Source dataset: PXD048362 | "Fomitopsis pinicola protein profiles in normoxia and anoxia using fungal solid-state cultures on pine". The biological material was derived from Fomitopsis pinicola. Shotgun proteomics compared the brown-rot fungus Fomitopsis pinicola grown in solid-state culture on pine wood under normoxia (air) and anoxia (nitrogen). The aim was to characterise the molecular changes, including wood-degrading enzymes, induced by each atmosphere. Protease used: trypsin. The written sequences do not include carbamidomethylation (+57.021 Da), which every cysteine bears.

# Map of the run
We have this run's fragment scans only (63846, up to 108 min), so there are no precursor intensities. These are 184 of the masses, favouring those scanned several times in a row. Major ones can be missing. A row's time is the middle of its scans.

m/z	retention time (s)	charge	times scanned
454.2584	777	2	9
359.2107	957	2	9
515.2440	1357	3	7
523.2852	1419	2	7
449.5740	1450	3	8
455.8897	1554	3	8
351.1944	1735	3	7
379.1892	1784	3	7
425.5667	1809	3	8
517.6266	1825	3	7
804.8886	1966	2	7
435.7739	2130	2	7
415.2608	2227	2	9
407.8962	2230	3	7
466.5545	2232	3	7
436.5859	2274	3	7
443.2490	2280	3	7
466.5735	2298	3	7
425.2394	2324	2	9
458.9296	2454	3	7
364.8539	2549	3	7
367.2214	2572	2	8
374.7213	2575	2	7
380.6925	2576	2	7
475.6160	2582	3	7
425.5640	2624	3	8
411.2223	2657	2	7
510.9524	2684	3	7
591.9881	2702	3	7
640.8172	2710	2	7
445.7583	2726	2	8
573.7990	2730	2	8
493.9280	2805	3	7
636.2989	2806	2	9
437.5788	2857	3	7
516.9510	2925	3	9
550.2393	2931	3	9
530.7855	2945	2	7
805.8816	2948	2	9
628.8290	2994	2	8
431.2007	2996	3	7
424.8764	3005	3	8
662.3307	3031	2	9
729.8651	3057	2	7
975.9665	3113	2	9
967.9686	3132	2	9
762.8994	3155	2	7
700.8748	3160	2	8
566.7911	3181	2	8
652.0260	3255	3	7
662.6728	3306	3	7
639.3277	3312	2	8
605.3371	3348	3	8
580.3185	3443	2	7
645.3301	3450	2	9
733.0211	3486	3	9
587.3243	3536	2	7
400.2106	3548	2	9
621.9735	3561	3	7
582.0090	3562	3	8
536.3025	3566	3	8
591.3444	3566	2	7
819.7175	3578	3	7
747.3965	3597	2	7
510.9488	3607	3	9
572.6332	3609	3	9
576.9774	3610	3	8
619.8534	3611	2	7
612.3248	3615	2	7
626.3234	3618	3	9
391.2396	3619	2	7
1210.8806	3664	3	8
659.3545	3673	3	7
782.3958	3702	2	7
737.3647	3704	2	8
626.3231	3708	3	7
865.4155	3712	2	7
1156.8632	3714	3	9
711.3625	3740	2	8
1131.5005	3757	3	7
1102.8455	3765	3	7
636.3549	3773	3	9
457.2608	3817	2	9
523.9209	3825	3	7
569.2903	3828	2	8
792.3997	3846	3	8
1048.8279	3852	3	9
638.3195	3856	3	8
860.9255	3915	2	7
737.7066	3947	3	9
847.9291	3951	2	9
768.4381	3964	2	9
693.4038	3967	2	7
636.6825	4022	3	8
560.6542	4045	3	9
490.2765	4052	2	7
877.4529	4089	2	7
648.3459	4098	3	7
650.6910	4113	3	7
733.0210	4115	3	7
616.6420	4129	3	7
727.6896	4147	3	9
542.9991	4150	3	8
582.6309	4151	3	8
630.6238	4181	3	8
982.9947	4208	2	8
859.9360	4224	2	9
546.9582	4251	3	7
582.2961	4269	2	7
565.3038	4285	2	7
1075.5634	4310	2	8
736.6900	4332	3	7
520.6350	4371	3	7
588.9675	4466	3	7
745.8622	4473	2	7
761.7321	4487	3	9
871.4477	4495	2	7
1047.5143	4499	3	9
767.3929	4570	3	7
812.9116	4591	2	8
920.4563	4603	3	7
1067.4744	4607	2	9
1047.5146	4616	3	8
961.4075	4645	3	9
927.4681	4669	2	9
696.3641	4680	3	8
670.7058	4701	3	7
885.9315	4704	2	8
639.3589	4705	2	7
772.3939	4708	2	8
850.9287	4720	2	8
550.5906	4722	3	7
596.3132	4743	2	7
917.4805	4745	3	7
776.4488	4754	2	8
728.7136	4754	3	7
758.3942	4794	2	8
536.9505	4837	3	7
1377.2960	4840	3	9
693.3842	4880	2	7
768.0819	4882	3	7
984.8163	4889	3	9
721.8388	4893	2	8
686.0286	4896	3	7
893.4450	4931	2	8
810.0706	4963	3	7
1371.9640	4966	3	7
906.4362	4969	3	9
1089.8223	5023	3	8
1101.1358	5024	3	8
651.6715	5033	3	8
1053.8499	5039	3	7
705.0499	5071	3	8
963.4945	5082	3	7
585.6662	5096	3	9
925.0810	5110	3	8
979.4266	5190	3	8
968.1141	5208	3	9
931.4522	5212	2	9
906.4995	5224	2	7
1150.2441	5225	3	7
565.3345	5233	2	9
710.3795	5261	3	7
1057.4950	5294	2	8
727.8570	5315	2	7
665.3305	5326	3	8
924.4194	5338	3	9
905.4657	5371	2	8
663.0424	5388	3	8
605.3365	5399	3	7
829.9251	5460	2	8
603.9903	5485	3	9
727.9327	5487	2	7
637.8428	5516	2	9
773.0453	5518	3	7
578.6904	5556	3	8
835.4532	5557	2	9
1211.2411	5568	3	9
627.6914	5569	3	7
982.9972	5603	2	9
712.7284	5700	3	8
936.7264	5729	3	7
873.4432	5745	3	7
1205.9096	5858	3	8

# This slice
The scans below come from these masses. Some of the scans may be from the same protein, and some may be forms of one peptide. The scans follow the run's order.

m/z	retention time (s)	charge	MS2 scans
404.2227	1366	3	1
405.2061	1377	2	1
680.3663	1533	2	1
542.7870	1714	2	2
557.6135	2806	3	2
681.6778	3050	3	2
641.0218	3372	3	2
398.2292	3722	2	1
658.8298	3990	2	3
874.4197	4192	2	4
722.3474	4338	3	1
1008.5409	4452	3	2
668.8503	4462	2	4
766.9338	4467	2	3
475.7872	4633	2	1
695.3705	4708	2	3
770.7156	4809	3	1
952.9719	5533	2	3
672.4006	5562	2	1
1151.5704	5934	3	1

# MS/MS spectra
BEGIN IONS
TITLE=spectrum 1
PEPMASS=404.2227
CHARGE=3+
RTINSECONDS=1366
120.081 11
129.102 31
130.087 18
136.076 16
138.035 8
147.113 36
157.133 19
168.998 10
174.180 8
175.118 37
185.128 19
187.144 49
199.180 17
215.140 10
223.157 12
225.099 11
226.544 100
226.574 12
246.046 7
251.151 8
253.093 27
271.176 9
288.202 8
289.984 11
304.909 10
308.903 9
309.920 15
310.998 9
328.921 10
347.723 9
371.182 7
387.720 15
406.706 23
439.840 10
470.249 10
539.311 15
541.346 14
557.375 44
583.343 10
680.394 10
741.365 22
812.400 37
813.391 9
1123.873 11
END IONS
Peptide call: LATIASDNHLR
ID confidence: very high
Also possible: none
From: WD40 repeat-like protein (FOMPIDRAFT_1128548, S8F721, Fomitopsis schrenkii)
Peaks accounted for: 175.118 = y1 | 812.400 = y7 | 406.706 = y7^2 | 741.365 = y6 | 157.133 = a2 | 185.128 = b2 | 539.311 = y4 | 271.176 = y2-NH3 | 288.202 = y2 | 371.182 = y6^2

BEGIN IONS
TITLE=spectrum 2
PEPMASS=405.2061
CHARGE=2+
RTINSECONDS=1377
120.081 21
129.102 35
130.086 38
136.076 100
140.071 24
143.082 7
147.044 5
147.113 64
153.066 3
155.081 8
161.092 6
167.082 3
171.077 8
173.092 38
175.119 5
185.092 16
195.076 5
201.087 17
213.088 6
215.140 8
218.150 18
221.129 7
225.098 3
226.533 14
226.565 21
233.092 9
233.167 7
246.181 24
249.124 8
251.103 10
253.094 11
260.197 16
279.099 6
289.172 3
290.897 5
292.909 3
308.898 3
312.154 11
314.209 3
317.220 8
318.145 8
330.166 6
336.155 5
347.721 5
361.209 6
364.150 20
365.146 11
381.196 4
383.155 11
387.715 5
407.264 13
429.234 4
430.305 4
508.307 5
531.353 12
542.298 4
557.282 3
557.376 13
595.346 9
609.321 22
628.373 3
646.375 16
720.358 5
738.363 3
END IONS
Peptide call: AETFDVK
ID confidence: high
Also possible: none
From: Calnexin (FOMPIDRAFT_1040529, S8FQB4, Fomitopsis schrenkii)
Peaks accounted for: 147.113 = y1 | 173.092 = a2 | 130.086 = y1-NH3 | 129.102 = y1-H2O | 246.181 = y2 | 609.321 = y5 | 120.081 = immonium F | 364.150 = int. TFD | 201.087 = b2 | 361.209 = y3 | 720.358 = y6-H2O | 738.363 = y6

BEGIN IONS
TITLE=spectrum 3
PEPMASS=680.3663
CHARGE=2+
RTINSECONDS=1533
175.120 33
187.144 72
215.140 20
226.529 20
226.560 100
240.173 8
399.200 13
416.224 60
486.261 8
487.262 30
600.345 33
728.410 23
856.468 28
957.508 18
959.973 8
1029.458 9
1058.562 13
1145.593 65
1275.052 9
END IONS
Peptide call: TISTTQQLAPGSR
ID confidence: very high
Also possible: none
From: CBS-domain-containing protein (FOMPIDRAFT_1024352, S8E6X9, Fomitopsis schrenkii)
Peaks accounted for: 187.144 = a2 | 1145.593 = y11 | 416.224 = y4 | 600.345 = y6 | 175.120 = y1 | 487.262 = y5 | 856.468 = y8 | 728.410 = y7 | 215.140 = b2 | 957.508 = y9 | 1058.562 = y10 | 399.200 = y4-NH3 | 486.261 = b5-H2O

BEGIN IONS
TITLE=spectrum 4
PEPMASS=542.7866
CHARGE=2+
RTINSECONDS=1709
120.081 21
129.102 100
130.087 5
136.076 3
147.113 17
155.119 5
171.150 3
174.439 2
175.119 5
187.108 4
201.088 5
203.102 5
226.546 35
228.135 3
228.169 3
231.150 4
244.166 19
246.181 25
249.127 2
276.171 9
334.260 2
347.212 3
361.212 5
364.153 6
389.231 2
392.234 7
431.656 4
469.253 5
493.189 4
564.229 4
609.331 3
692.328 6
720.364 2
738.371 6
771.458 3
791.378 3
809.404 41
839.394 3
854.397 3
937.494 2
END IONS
Against scan 2, the neutral mass is about 275.16 Da heavier. Recurring here: scan 2's y1, y2, y3, y5 and y6.
Peptide call: FKAETFDVK
ID confidence: very high
Also possible: none
From: Calnexin (FOMPIDRAFT_1040529, S8FQB4, Fomitopsis schrenkii)
Peaks accounted for: 129.102 = y1-H2O | 809.404 = y7 | 246.181 = y2 | 120.081 = immonium F | 147.113 = y1 | 276.171 = b2 | 364.153 = int. TFD | 738.371 = y6 | 361.212 = y3 | 130.087 = y1-NH3 | 469.253 = y8^2 | 347.212 = b3 | 839.394 = b7 | 609.331 = y5 | 228.169 = y2-H2O | 937.494 = y8 | 720.364 = y6-H2O

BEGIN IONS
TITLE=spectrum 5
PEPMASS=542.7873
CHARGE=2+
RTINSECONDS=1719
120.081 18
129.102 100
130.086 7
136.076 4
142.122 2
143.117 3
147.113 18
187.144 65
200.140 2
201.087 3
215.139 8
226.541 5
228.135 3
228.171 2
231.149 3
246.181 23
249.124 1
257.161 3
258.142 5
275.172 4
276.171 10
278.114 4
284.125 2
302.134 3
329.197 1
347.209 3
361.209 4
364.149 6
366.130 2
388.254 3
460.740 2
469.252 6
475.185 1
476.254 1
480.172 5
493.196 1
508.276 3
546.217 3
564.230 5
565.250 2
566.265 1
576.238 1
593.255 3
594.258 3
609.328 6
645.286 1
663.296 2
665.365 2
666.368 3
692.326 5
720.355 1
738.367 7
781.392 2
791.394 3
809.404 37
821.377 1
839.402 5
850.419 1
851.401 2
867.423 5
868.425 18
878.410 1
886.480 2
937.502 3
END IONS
The same precursor as scan 4 and at about the same time. The peaks in common include that scan's y1, y2, y3, y5, y6, y7, y8 and y8^2.
Peptide call: FKAETFDVK
ID confidence: very high
Also possible: none
From: Calnexin (FOMPIDRAFT_1040529, S8FQB4, Fomitopsis schrenkii)
Peaks accounted for: 129.102 = y1-H2O | 809.404 = y7 | 246.181 = y2 | 147.113 = y1 | 120.081 = immonium F | 276.171 = b2 | 130.086 = y1-NH3 | 738.367 = y6 | 609.328 = y5 | 364.149 = int. TFD | 469.252 = y8^2 | 839.402 = b7 | 361.209 = y3 | 937.502 = y8 | 508.276 = y4 | 347.209 = b3 | 302.134 = int. AET | 791.394 = y7-H2O | 228.171 = y2-H2O | 284.125 = int. AET-H2O | 460.740 = y8-NH3^2 | 720.355 = y6-H2O | 329.197 = b3-H2O | 476.254 = b4 | 493.196 = int. ETFD | 821.377 = b7-H2O

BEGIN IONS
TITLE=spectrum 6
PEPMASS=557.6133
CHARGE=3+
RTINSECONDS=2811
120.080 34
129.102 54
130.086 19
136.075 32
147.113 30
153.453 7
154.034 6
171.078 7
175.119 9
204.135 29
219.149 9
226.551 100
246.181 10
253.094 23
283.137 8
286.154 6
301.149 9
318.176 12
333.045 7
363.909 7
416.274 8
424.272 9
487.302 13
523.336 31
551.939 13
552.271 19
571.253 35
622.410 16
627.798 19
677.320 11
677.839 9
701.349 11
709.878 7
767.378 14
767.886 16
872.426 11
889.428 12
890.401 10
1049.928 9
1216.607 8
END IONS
Peptide call: HDNFENIRDIVNGK
ID confidence: very high
Also possible: none
From: CBS-domain-containing protein (FOMPIDRAFT_1024352, S8E6X9, Fomitopsis schrenkii)
Peaks accounted for: 129.102 = y1-H2O | 571.253 = b9^2 | 120.080 = immonium F | 147.113 = y1 | 204.135 = y2 | 253.094 = b2 | 130.086 = y1-NH3 | 627.798 = b10^2 | 552.271 = parent-NH3^3 M+1 | 767.886 = y13^2 M+1 | 767.378 = y13^2 | 551.939 = parent-NH3^3 | 318.176 = y3 | 701.349 = y12-NH3^2 | 677.320 = b11^2 | 301.149 = y3-NH3 | 709.878 = y12^2

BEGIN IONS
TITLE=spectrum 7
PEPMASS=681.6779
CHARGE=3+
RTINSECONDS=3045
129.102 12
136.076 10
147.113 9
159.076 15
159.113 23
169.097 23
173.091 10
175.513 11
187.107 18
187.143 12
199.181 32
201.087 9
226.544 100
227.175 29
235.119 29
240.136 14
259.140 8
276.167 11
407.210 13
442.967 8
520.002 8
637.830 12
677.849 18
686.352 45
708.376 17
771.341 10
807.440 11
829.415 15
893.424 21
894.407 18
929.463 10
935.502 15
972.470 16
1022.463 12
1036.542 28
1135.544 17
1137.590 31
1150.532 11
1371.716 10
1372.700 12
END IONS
Peptide call: VSAEGLDPHTTQVSTIMTR
ID confidence: very high
Also possible: none
From: CBS-domain-containing protein (FOMPIDRAFT_1024352, S8E6X9, Fomitopsis schrenkii)
Peaks accounted for: 686.352 = y12^2 | 1137.590 = y10 | 235.119 = int. PH | 1036.542 = y9 | 159.113 = a2 | 169.097 = b2-H2O | 187.107 = b2 | 677.849 = y12-NH3^2 | 708.376 = y6 | 972.470 = y18^2 | 935.502 = y8 | 159.076 = int. SA | 240.136 = b3-H2O | 407.210 = y3 | 637.830 = y11^2 | 807.440 = y7 | 276.167 = y2 | 1371.716 = y12 | 173.091 = int. AE-CO | 201.087 = int. AE | 259.140 = y2-NH3

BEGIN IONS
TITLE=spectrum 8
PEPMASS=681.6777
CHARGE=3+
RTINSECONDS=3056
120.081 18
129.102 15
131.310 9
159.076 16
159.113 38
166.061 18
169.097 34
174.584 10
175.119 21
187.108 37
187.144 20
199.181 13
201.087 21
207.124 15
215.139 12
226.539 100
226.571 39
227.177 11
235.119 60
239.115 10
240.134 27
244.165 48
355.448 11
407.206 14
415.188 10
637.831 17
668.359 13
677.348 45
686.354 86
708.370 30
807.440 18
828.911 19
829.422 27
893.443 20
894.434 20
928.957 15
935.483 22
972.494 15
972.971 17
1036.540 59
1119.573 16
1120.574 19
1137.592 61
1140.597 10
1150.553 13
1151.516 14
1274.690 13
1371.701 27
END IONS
The same precursor as scan 7 and at about the same time. The peaks in common include scan 7's y6, y7, y8, y9, y10, y11^2, y12 and y12^2.
Peptide call: VSAEGLDPHTTQVSTIMTR
ID confidence: very high
Also possible: none
From: CBS-domain-containing protein (FOMPIDRAFT_1024352, S8E6X9, Fomitopsis schrenkii)
Peaks accounted for: 686.354 = y12^2 | 1137.592 = y10 | 235.119 = int. PH | 1036.540 = y9 | 677.348 = y12-H2O^2 | 159.113 = a2 | 187.108 = b2 | 169.097 = b2-H2O | 708.370 = y6 | 1371.701 = y12 | 240.134 = b3-H2O | 935.483 = y8 | 175.119 = y1 | 201.087 = int. AE | 187.144 = int. TI-CO | 893.443 = y16^2 | 1120.574 = y10-NH3 | 828.911 = y15^2 | 807.440 = y7 | 637.831 = y11^2 | 159.076 = int. SA | 1119.573 = y10-H2O | 972.494 = y18^2 | 928.957 = y17^2 | 207.124 = int. PH-CO | 407.206 = y3 | 215.139 = int. TI | 239.115 = int. HT

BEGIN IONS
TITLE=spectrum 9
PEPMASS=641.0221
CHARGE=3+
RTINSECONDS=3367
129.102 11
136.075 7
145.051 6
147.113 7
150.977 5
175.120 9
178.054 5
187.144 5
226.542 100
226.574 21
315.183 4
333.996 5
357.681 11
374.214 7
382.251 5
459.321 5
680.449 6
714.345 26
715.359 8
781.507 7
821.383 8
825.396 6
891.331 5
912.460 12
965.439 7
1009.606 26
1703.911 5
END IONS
Peptide call: RPLTVLTLDPTPAGDGAAR
ID confidence: high
Also possible: none
From: WD40 repeat-like protein (FOMPIDRAFT_1128548, S8F721, Fomitopsis schrenkii)
Peaks accounted for: 714.345 = y8 | 1009.606 = b9 | 912.460 = y10 | 357.681 = y8^2 | 175.120 = y1 | 781.507 = b7 | 374.214 = y4 | 680.449 = b6 | 382.251 = b7-H2O^2

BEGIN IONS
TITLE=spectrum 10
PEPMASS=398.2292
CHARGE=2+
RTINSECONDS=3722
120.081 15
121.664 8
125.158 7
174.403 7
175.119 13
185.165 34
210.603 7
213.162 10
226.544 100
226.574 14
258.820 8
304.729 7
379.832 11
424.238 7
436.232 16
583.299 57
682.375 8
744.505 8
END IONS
Peptide call: LVFGFGR
ID confidence: high
Also possible: IVFGFGR (very low)
From: Cytochrome P450 (FOMPIDRAFT_1050052, S8E4B0, Fomitopsis schrenkii)
Peaks accounted for, taking the likeliest candidate: 583.299 = y5 | 185.165 = a2 | 436.232 = y4 | 120.081 = immonium F | 175.119 = y1 | 213.162 = b2 | 682.375 = y6

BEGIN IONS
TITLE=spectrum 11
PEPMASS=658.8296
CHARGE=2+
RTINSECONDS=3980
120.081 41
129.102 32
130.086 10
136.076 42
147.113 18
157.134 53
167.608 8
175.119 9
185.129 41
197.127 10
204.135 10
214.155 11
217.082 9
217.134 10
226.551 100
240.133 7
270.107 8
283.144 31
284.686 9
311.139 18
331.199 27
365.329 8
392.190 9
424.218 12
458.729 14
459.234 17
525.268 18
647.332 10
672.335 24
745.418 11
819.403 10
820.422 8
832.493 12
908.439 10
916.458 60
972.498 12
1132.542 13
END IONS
Peptide call: LATDPFFTNYK
ID confidence: very high
Also possible: none
From: CBS-domain-containing protein (FOMPIDRAFT_1024352, S8E6X9, Fomitopsis schrenkii)
Peaks accounted for: 916.458 = y7 | 157.134 = a2 | 136.076 = immonium Y | 185.129 = b2 | 120.081 = immonium F | 129.102 = y1-H2O | 672.335 = y5 | 525.268 = y4 | 147.113 = y1 | 458.729 = y7^2 | 1132.542 = y9 | 424.218 = y3 | 130.086 = y1-NH3 | 819.403 = y6 | 217.082 = int. TD

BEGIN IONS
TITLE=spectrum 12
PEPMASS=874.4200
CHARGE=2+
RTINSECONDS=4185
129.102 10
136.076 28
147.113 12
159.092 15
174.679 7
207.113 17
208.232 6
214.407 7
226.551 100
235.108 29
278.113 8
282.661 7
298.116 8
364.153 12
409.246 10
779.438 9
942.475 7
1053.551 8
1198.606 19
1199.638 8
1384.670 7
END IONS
Peptide call: YAEWGAQYGDVVYVK
ID confidence: very high
Also possible: none
From: Cytochrome P450 (FOMPIDRAFT_1050052, S8E4B0, Fomitopsis schrenkii)
Peaks accounted for: 235.108 = b2 | 136.076 = immonium Y | 1198.606 = y11 | 207.113 = a2 | 159.092 = immonium W | 364.153 = b3 | 147.113 = y1 | 129.102 = y1-H2O | 409.246 = y3 | 779.438 = y7 | 1384.670 = y12 | 942.475 = y8

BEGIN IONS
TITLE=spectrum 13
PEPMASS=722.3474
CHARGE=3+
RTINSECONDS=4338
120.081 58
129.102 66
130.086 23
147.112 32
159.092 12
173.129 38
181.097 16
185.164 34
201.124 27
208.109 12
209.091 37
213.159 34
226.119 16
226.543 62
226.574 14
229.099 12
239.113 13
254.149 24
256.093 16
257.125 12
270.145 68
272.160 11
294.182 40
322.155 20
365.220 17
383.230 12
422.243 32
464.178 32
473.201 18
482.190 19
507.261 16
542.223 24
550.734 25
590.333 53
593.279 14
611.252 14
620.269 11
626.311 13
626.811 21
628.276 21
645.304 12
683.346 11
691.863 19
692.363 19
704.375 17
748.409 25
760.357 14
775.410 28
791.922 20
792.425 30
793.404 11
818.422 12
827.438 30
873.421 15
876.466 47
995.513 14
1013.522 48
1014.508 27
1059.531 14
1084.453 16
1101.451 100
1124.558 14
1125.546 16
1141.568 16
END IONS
Peptide call: WYAPMIDNPAYKGEWAPR
ID confidence: low
Also possible: none
From: Calnexin (FOMPIDRAFT_1040529, S8FQB4, Fomitopsis schrenkii), if the peptide is right
Peaks accounted for: 322.155 = a2 | 1059.531 = y9-H2O | 159.092 = immonium W

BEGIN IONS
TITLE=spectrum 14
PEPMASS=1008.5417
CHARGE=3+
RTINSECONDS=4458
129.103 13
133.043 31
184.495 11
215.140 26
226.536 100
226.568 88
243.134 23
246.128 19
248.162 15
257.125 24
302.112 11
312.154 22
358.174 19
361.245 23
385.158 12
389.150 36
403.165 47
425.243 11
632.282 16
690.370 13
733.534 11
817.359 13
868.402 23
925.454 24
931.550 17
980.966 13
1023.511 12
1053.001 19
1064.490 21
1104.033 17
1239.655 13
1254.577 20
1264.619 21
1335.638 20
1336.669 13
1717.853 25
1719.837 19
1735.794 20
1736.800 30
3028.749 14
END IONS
Peptide call: GTVAALKPSPALTVPENITVSEASQLCAAK
ID confidence: low
Also possible: none
From: CBS-domain-containing protein (FOMPIDRAFT_1024352, S8E6X9, Fomitopsis schrenkii), if the peptide is right
Peaks accounted for: 133.043 = immonium C(cam) | 1717.853 = y16 | 1064.490 = y10 | 1264.619 = y12 | 690.370 = y6 | 129.103 = y1-H2O

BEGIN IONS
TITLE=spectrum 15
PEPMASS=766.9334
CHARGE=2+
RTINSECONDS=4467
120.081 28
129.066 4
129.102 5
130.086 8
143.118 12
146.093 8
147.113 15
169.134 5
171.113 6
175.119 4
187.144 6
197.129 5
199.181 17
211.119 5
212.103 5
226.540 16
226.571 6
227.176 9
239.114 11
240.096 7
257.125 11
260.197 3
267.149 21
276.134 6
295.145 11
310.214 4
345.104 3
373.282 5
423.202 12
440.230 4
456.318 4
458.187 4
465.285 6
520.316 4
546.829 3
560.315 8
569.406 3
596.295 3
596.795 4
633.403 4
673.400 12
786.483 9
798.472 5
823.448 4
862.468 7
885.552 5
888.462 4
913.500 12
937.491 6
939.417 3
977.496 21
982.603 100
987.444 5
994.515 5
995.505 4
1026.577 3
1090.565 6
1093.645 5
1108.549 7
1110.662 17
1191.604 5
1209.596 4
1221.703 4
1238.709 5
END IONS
Peptide call: none found

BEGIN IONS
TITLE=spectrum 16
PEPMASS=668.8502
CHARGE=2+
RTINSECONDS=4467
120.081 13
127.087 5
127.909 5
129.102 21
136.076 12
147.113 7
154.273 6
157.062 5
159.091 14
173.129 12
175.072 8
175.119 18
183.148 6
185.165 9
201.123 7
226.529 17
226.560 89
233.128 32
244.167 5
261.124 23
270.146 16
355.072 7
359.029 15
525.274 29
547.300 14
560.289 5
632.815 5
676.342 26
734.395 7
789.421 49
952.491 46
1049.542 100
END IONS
Peptide call: SSLPYLECVIR
ID confidence: very high
Also possible: none
From: Cytochrome P450 (FOMPIDRAFT_1050052, S8E4B0, Fomitopsis schrenkii)
Peaks accounted for: 1049.542 = y8 | 789.421 = y6 | 952.491 = y7 | 233.128 = int. PY-CO | 525.274 = y8^2 | 676.342 = y5 | 261.124 = int. PY | 175.119 = y1 | 270.146 = b3-H2O | 547.300 = y4 | 173.129 = int. SL-CO | 136.076 = immonium Y | 175.072 = b2 | 201.123 = int. SL | 157.062 = b2-H2O

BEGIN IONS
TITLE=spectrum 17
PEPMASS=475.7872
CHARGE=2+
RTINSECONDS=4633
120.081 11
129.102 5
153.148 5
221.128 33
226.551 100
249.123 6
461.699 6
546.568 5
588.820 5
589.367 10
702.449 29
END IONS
Peptide call: TFLTSLLR
ID confidence: high
Also possible: none
From: Exportin-T (FOMPIDRAFT_1020008, S8DLX2, Fomitopsis schrenkii)
Peaks accounted for: 221.128 = a2 | 702.449 = y6 | 120.081 = immonium F | 589.367 = y5 | 249.123 = b2

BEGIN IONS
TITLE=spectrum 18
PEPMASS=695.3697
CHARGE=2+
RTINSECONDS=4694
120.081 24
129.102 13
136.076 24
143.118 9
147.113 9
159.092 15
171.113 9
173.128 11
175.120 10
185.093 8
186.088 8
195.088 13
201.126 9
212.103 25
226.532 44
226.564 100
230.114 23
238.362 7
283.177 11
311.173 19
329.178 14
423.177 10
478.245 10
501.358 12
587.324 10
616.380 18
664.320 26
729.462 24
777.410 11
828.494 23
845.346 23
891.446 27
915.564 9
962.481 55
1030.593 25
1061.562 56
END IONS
Peptide call: GATVVANIWAMTR
ID confidence: very high
Also possible: none
From: Cytochrome P450 (FOMPIDRAFT_1050052, S8E4B0, Fomitopsis schrenkii)
Peaks accounted for: 1061.562 = y9 | 962.481 = y8 | 891.446 = y7 | 664.320 = y5 | 212.103 = b3-H2O | 230.114 = b3 | 311.173 = b4-H2O | 159.092 = immonium W | 329.178 = b4 | 777.410 = y6 | 478.245 = y4 | 175.120 = y1
Likely co-fragmented peptide: GHYTEGAELVDSVLDVVRK (3+, m/z 696.36): 147.113 = y1 | 195.088 = b2 | 616.380 = y5 | 729.462 = y6 | 845.346 = b8 | 915.564 = y8 | 1030.593 = y9

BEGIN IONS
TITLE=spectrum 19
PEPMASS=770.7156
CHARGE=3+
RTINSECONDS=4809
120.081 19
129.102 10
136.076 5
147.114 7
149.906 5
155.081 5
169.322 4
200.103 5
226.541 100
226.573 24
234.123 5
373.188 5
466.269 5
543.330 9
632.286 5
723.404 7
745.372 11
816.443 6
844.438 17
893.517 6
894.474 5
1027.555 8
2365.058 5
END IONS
Peptide call: RTDCVLVVDDDEGLSGIFTAK
ID confidence: high
Also possible: none
From: CBS-domain-containing protein (FOMPIDRAFT_1024352, S8E6X9, Fomitopsis schrenkii)
Peaks accounted for: 120.081 = immonium F | 844.438 = b7 | 745.372 = b6 | 129.102 = y1-H2O | 147.114 = y1 | 723.404 = y7 | 816.443 = a7 | 893.517 = y9 | 466.269 = y4 | 632.286 = b5 | 373.188 = b3

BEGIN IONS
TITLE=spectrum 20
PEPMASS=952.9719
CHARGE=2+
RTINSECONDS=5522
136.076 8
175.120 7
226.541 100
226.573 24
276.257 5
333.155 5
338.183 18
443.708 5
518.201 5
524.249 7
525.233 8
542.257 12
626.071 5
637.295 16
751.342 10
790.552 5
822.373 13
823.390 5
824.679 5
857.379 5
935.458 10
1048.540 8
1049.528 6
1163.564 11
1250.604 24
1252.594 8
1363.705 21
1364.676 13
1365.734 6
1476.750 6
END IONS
Peptide call: EANNLLSDILANPSDYR
ID confidence: very high
Also possible: none
From: Cytochrome P450 (FOMPIDRAFT_1050052, S8E4B0, Fomitopsis schrenkii)
Peaks accounted for: 1250.604 = y11 | 1363.705 = y12 | 338.183 = y2 | 637.295 = y5 | 822.373 = y7 | 542.257 = b5 | 1163.564 = y10 | 935.458 = y8 | 751.342 = y6 | 525.233 = b5-NH3 | 136.076 = immonium Y | 1048.540 = y9 | 524.249 = b5-H2O | 175.120 = y1 | 1476.750 = y13

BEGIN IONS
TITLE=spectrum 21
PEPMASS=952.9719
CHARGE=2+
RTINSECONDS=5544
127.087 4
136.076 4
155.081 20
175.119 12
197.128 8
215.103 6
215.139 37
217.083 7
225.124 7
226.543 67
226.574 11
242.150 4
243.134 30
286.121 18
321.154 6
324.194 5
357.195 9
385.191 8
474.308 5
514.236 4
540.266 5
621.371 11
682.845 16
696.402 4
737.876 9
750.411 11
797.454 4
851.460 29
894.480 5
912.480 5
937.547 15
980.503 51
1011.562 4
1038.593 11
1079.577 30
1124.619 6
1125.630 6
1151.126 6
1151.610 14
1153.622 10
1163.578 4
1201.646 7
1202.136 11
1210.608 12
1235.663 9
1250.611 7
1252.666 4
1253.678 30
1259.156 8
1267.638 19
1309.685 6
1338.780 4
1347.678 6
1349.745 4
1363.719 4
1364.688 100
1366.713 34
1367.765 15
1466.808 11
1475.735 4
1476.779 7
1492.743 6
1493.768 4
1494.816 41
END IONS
The same precursor as scan 20 and at about the same time. Recurring here: that scan's y1, y10, y11 and y13.
Peptide call: EANNLLSDILANPSDYR
ID confidence: moderate
Also possible: none
From: Cytochrome P450 (FOMPIDRAFT_1050052, S8E4B0, Fomitopsis schrenkii), if the peptide is right
Peaks accounted for: 175.119 = y1 | 1250.611 = y11 | 1476.779 = y13 | 321.154 = y2-NH3 | 1347.678 = b13-H2O | 136.076 = immonium Y | 1163.578 = y10
Likely co-fragmented peptide: ELVDTPIRVTEIQPGMVETEFSIVR (3+, m/z 953.50): 243.134 = b2 | 621.371 = y5 | 750.411 = y6 | 851.460 = y7 | 980.503 = y8 | 1079.577 = y9 | 1210.608 = y10 | 1253.678 = b11 | 1267.638 = y11 | 1364.688 = y12 | 1492.743 = y13 | 1494.816 = b13

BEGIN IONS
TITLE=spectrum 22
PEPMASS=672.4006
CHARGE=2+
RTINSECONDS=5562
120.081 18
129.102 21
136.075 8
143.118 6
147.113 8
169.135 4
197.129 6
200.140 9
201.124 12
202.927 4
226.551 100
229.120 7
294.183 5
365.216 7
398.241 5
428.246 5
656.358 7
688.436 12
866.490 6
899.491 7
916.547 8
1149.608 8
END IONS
Peptide call: DLAKLDPILAFK
ID confidence: very high
Also possible: none
From: Calnexin (FOMPIDRAFT_1040529, S8FQB4, Fomitopsis schrenkii)
Peaks accounted for: 129.102 = y1-H2O | 120.081 = immonium F | 688.436 = y6 | 201.124 = a2 | 916.547 = y8 | 147.113 = y1 | 229.120 = b2 | 656.358 = b6 | 365.216 = y3 | 866.490 = b8 | 294.183 = y2 | 428.246 = b4

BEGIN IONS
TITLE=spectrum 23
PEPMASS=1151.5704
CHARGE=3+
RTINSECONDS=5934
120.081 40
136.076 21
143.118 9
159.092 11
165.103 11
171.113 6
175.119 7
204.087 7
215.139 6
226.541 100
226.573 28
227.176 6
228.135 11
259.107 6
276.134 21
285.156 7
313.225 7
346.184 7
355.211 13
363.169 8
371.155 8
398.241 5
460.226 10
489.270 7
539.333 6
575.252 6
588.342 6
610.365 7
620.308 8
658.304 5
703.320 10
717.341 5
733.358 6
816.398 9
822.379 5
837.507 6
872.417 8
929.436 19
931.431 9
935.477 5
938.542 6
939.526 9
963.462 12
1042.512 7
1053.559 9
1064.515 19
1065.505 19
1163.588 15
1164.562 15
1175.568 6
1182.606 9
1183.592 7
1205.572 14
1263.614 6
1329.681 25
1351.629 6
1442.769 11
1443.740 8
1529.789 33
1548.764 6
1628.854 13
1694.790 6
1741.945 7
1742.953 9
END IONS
Peptide call: IGGIGIELWTM[+15.9949]TEDILFDNIYIGHSVEDASK
ID confidence: high
Also possible: none
From: Calnexin (FOMPIDRAFT_1040529, S8FQB4, Fomitopsis schrenkii)
Peaks accounted for: 120.081 = immonium F | 136.076 = immonium Y | 929.436 = y9 | 1205.572 = y11 | 228.135 = b3 | 159.092 = immonium W | 939.526 = b9 | 143.118 = a2 | 1443.740 = b26-H2O^2 | 872.417 = y8 | 1042.512 = y10 | 285.156 = int. GGIG | 489.270 = int. DILF | 171.113 = b2 | 1694.790 = y15 | 717.341 = y7-H2O | 398.241 = b5

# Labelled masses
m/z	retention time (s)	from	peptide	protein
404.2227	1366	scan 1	LATIASDNHLR	WD40 repeat-like protein (S8F721)
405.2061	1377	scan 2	AETFDVK	Calnexin (S8FQB4)
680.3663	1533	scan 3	TISTTQQLAPGSR	CBS-domain-containing protein (S8E6X9)
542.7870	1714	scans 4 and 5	FKAETFDVK	Calnexin (S8FQB4)
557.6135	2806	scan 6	HDNFENIRDIVNGK	CBS-domain-containing protein (S8E6X9)
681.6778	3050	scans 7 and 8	VSAEGLDPHTTQVSTIMTR	CBS-domain-containing protein (S8E6X9)
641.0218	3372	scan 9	RPLTVLTLDPTPAGDGAAR	WD40 repeat-like protein (S8F721)
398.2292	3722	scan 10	LVFGFGR	Cytochrome P450 (S8E4B0)
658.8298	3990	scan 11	LATDPFFTNYK	CBS-domain-containing protein (S8E6X9)
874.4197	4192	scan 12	YAEWGAQYGDVVYVK	Cytochrome P450 (S8E4B0)
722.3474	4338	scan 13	WYAPMIDNPAYKGEWAPR (uncertain)	Calnexin (S8FQB4), if the peptide is right
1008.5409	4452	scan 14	GTVAALKPSPALTVPENITVSEASQLCAAK (uncertain)	CBS-domain-containing protein (S8E6X9), if the peptide is right
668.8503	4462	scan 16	SSLPYLECVIR	Cytochrome P450 (S8E4B0)
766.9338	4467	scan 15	unknown	-
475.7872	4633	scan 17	TFLTSLLR	Exportin-T (S8DLX2)
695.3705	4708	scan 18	GATVVANIWAMTR	Cytochrome P450 (S8E4B0)
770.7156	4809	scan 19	RTDCVLVVDDDEGLSGIFTAK	CBS-domain-containing protein (S8E6X9)
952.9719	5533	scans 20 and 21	EANNLLSDILANPSDYR	Cytochrome P450 (S8E4B0)
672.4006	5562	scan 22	DLAKLDPILAFK	Calnexin (S8FQB4)
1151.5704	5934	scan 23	IGGIGIELWTM[+15.9949]TEDILFDNIYIGHSVEDASK	Calnexin (S8FQB4)

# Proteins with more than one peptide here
- Scans 1 and 9: 2 peptides of WD40 repeat-like protein (FOMPIDRAFT_1128548, S8F721, Fomitopsis schrenkii). These scans cover residues 145-155 and 274-292 of its 431 residues.
- Scans 2, 4, 5, 22 and 23: 4 peptides of Calnexin (FOMPIDRAFT_1040529, S8FQB4, Fomitopsis schrenkii). These scans cover residues 1362-1401 and 1443-1454 of its 1528 residues. Scan 13 may belong here too.
- Scans 3, 6, 7, 8, 11 and 19: 5 peptides of CBS-domain-containing protein (FOMPIDRAFT_1024352, S8E6X9, Fomitopsis schrenkii). These scans cover residues 83-95, 136-156, 162-180 and 548-572 of its 716 residues. Scan 14 may belong here too.
- Scans 10, 12, 16, 18 and 20: 5 peptides of Cytochrome P450 (FOMPIDRAFT_1050052, S8E4B0, Fomitopsis schrenkii). These scans cover residues 63-77, 158-174, 354-364, 395-407 and 439-445 of its 521 residues. Scan 21 may belong here too.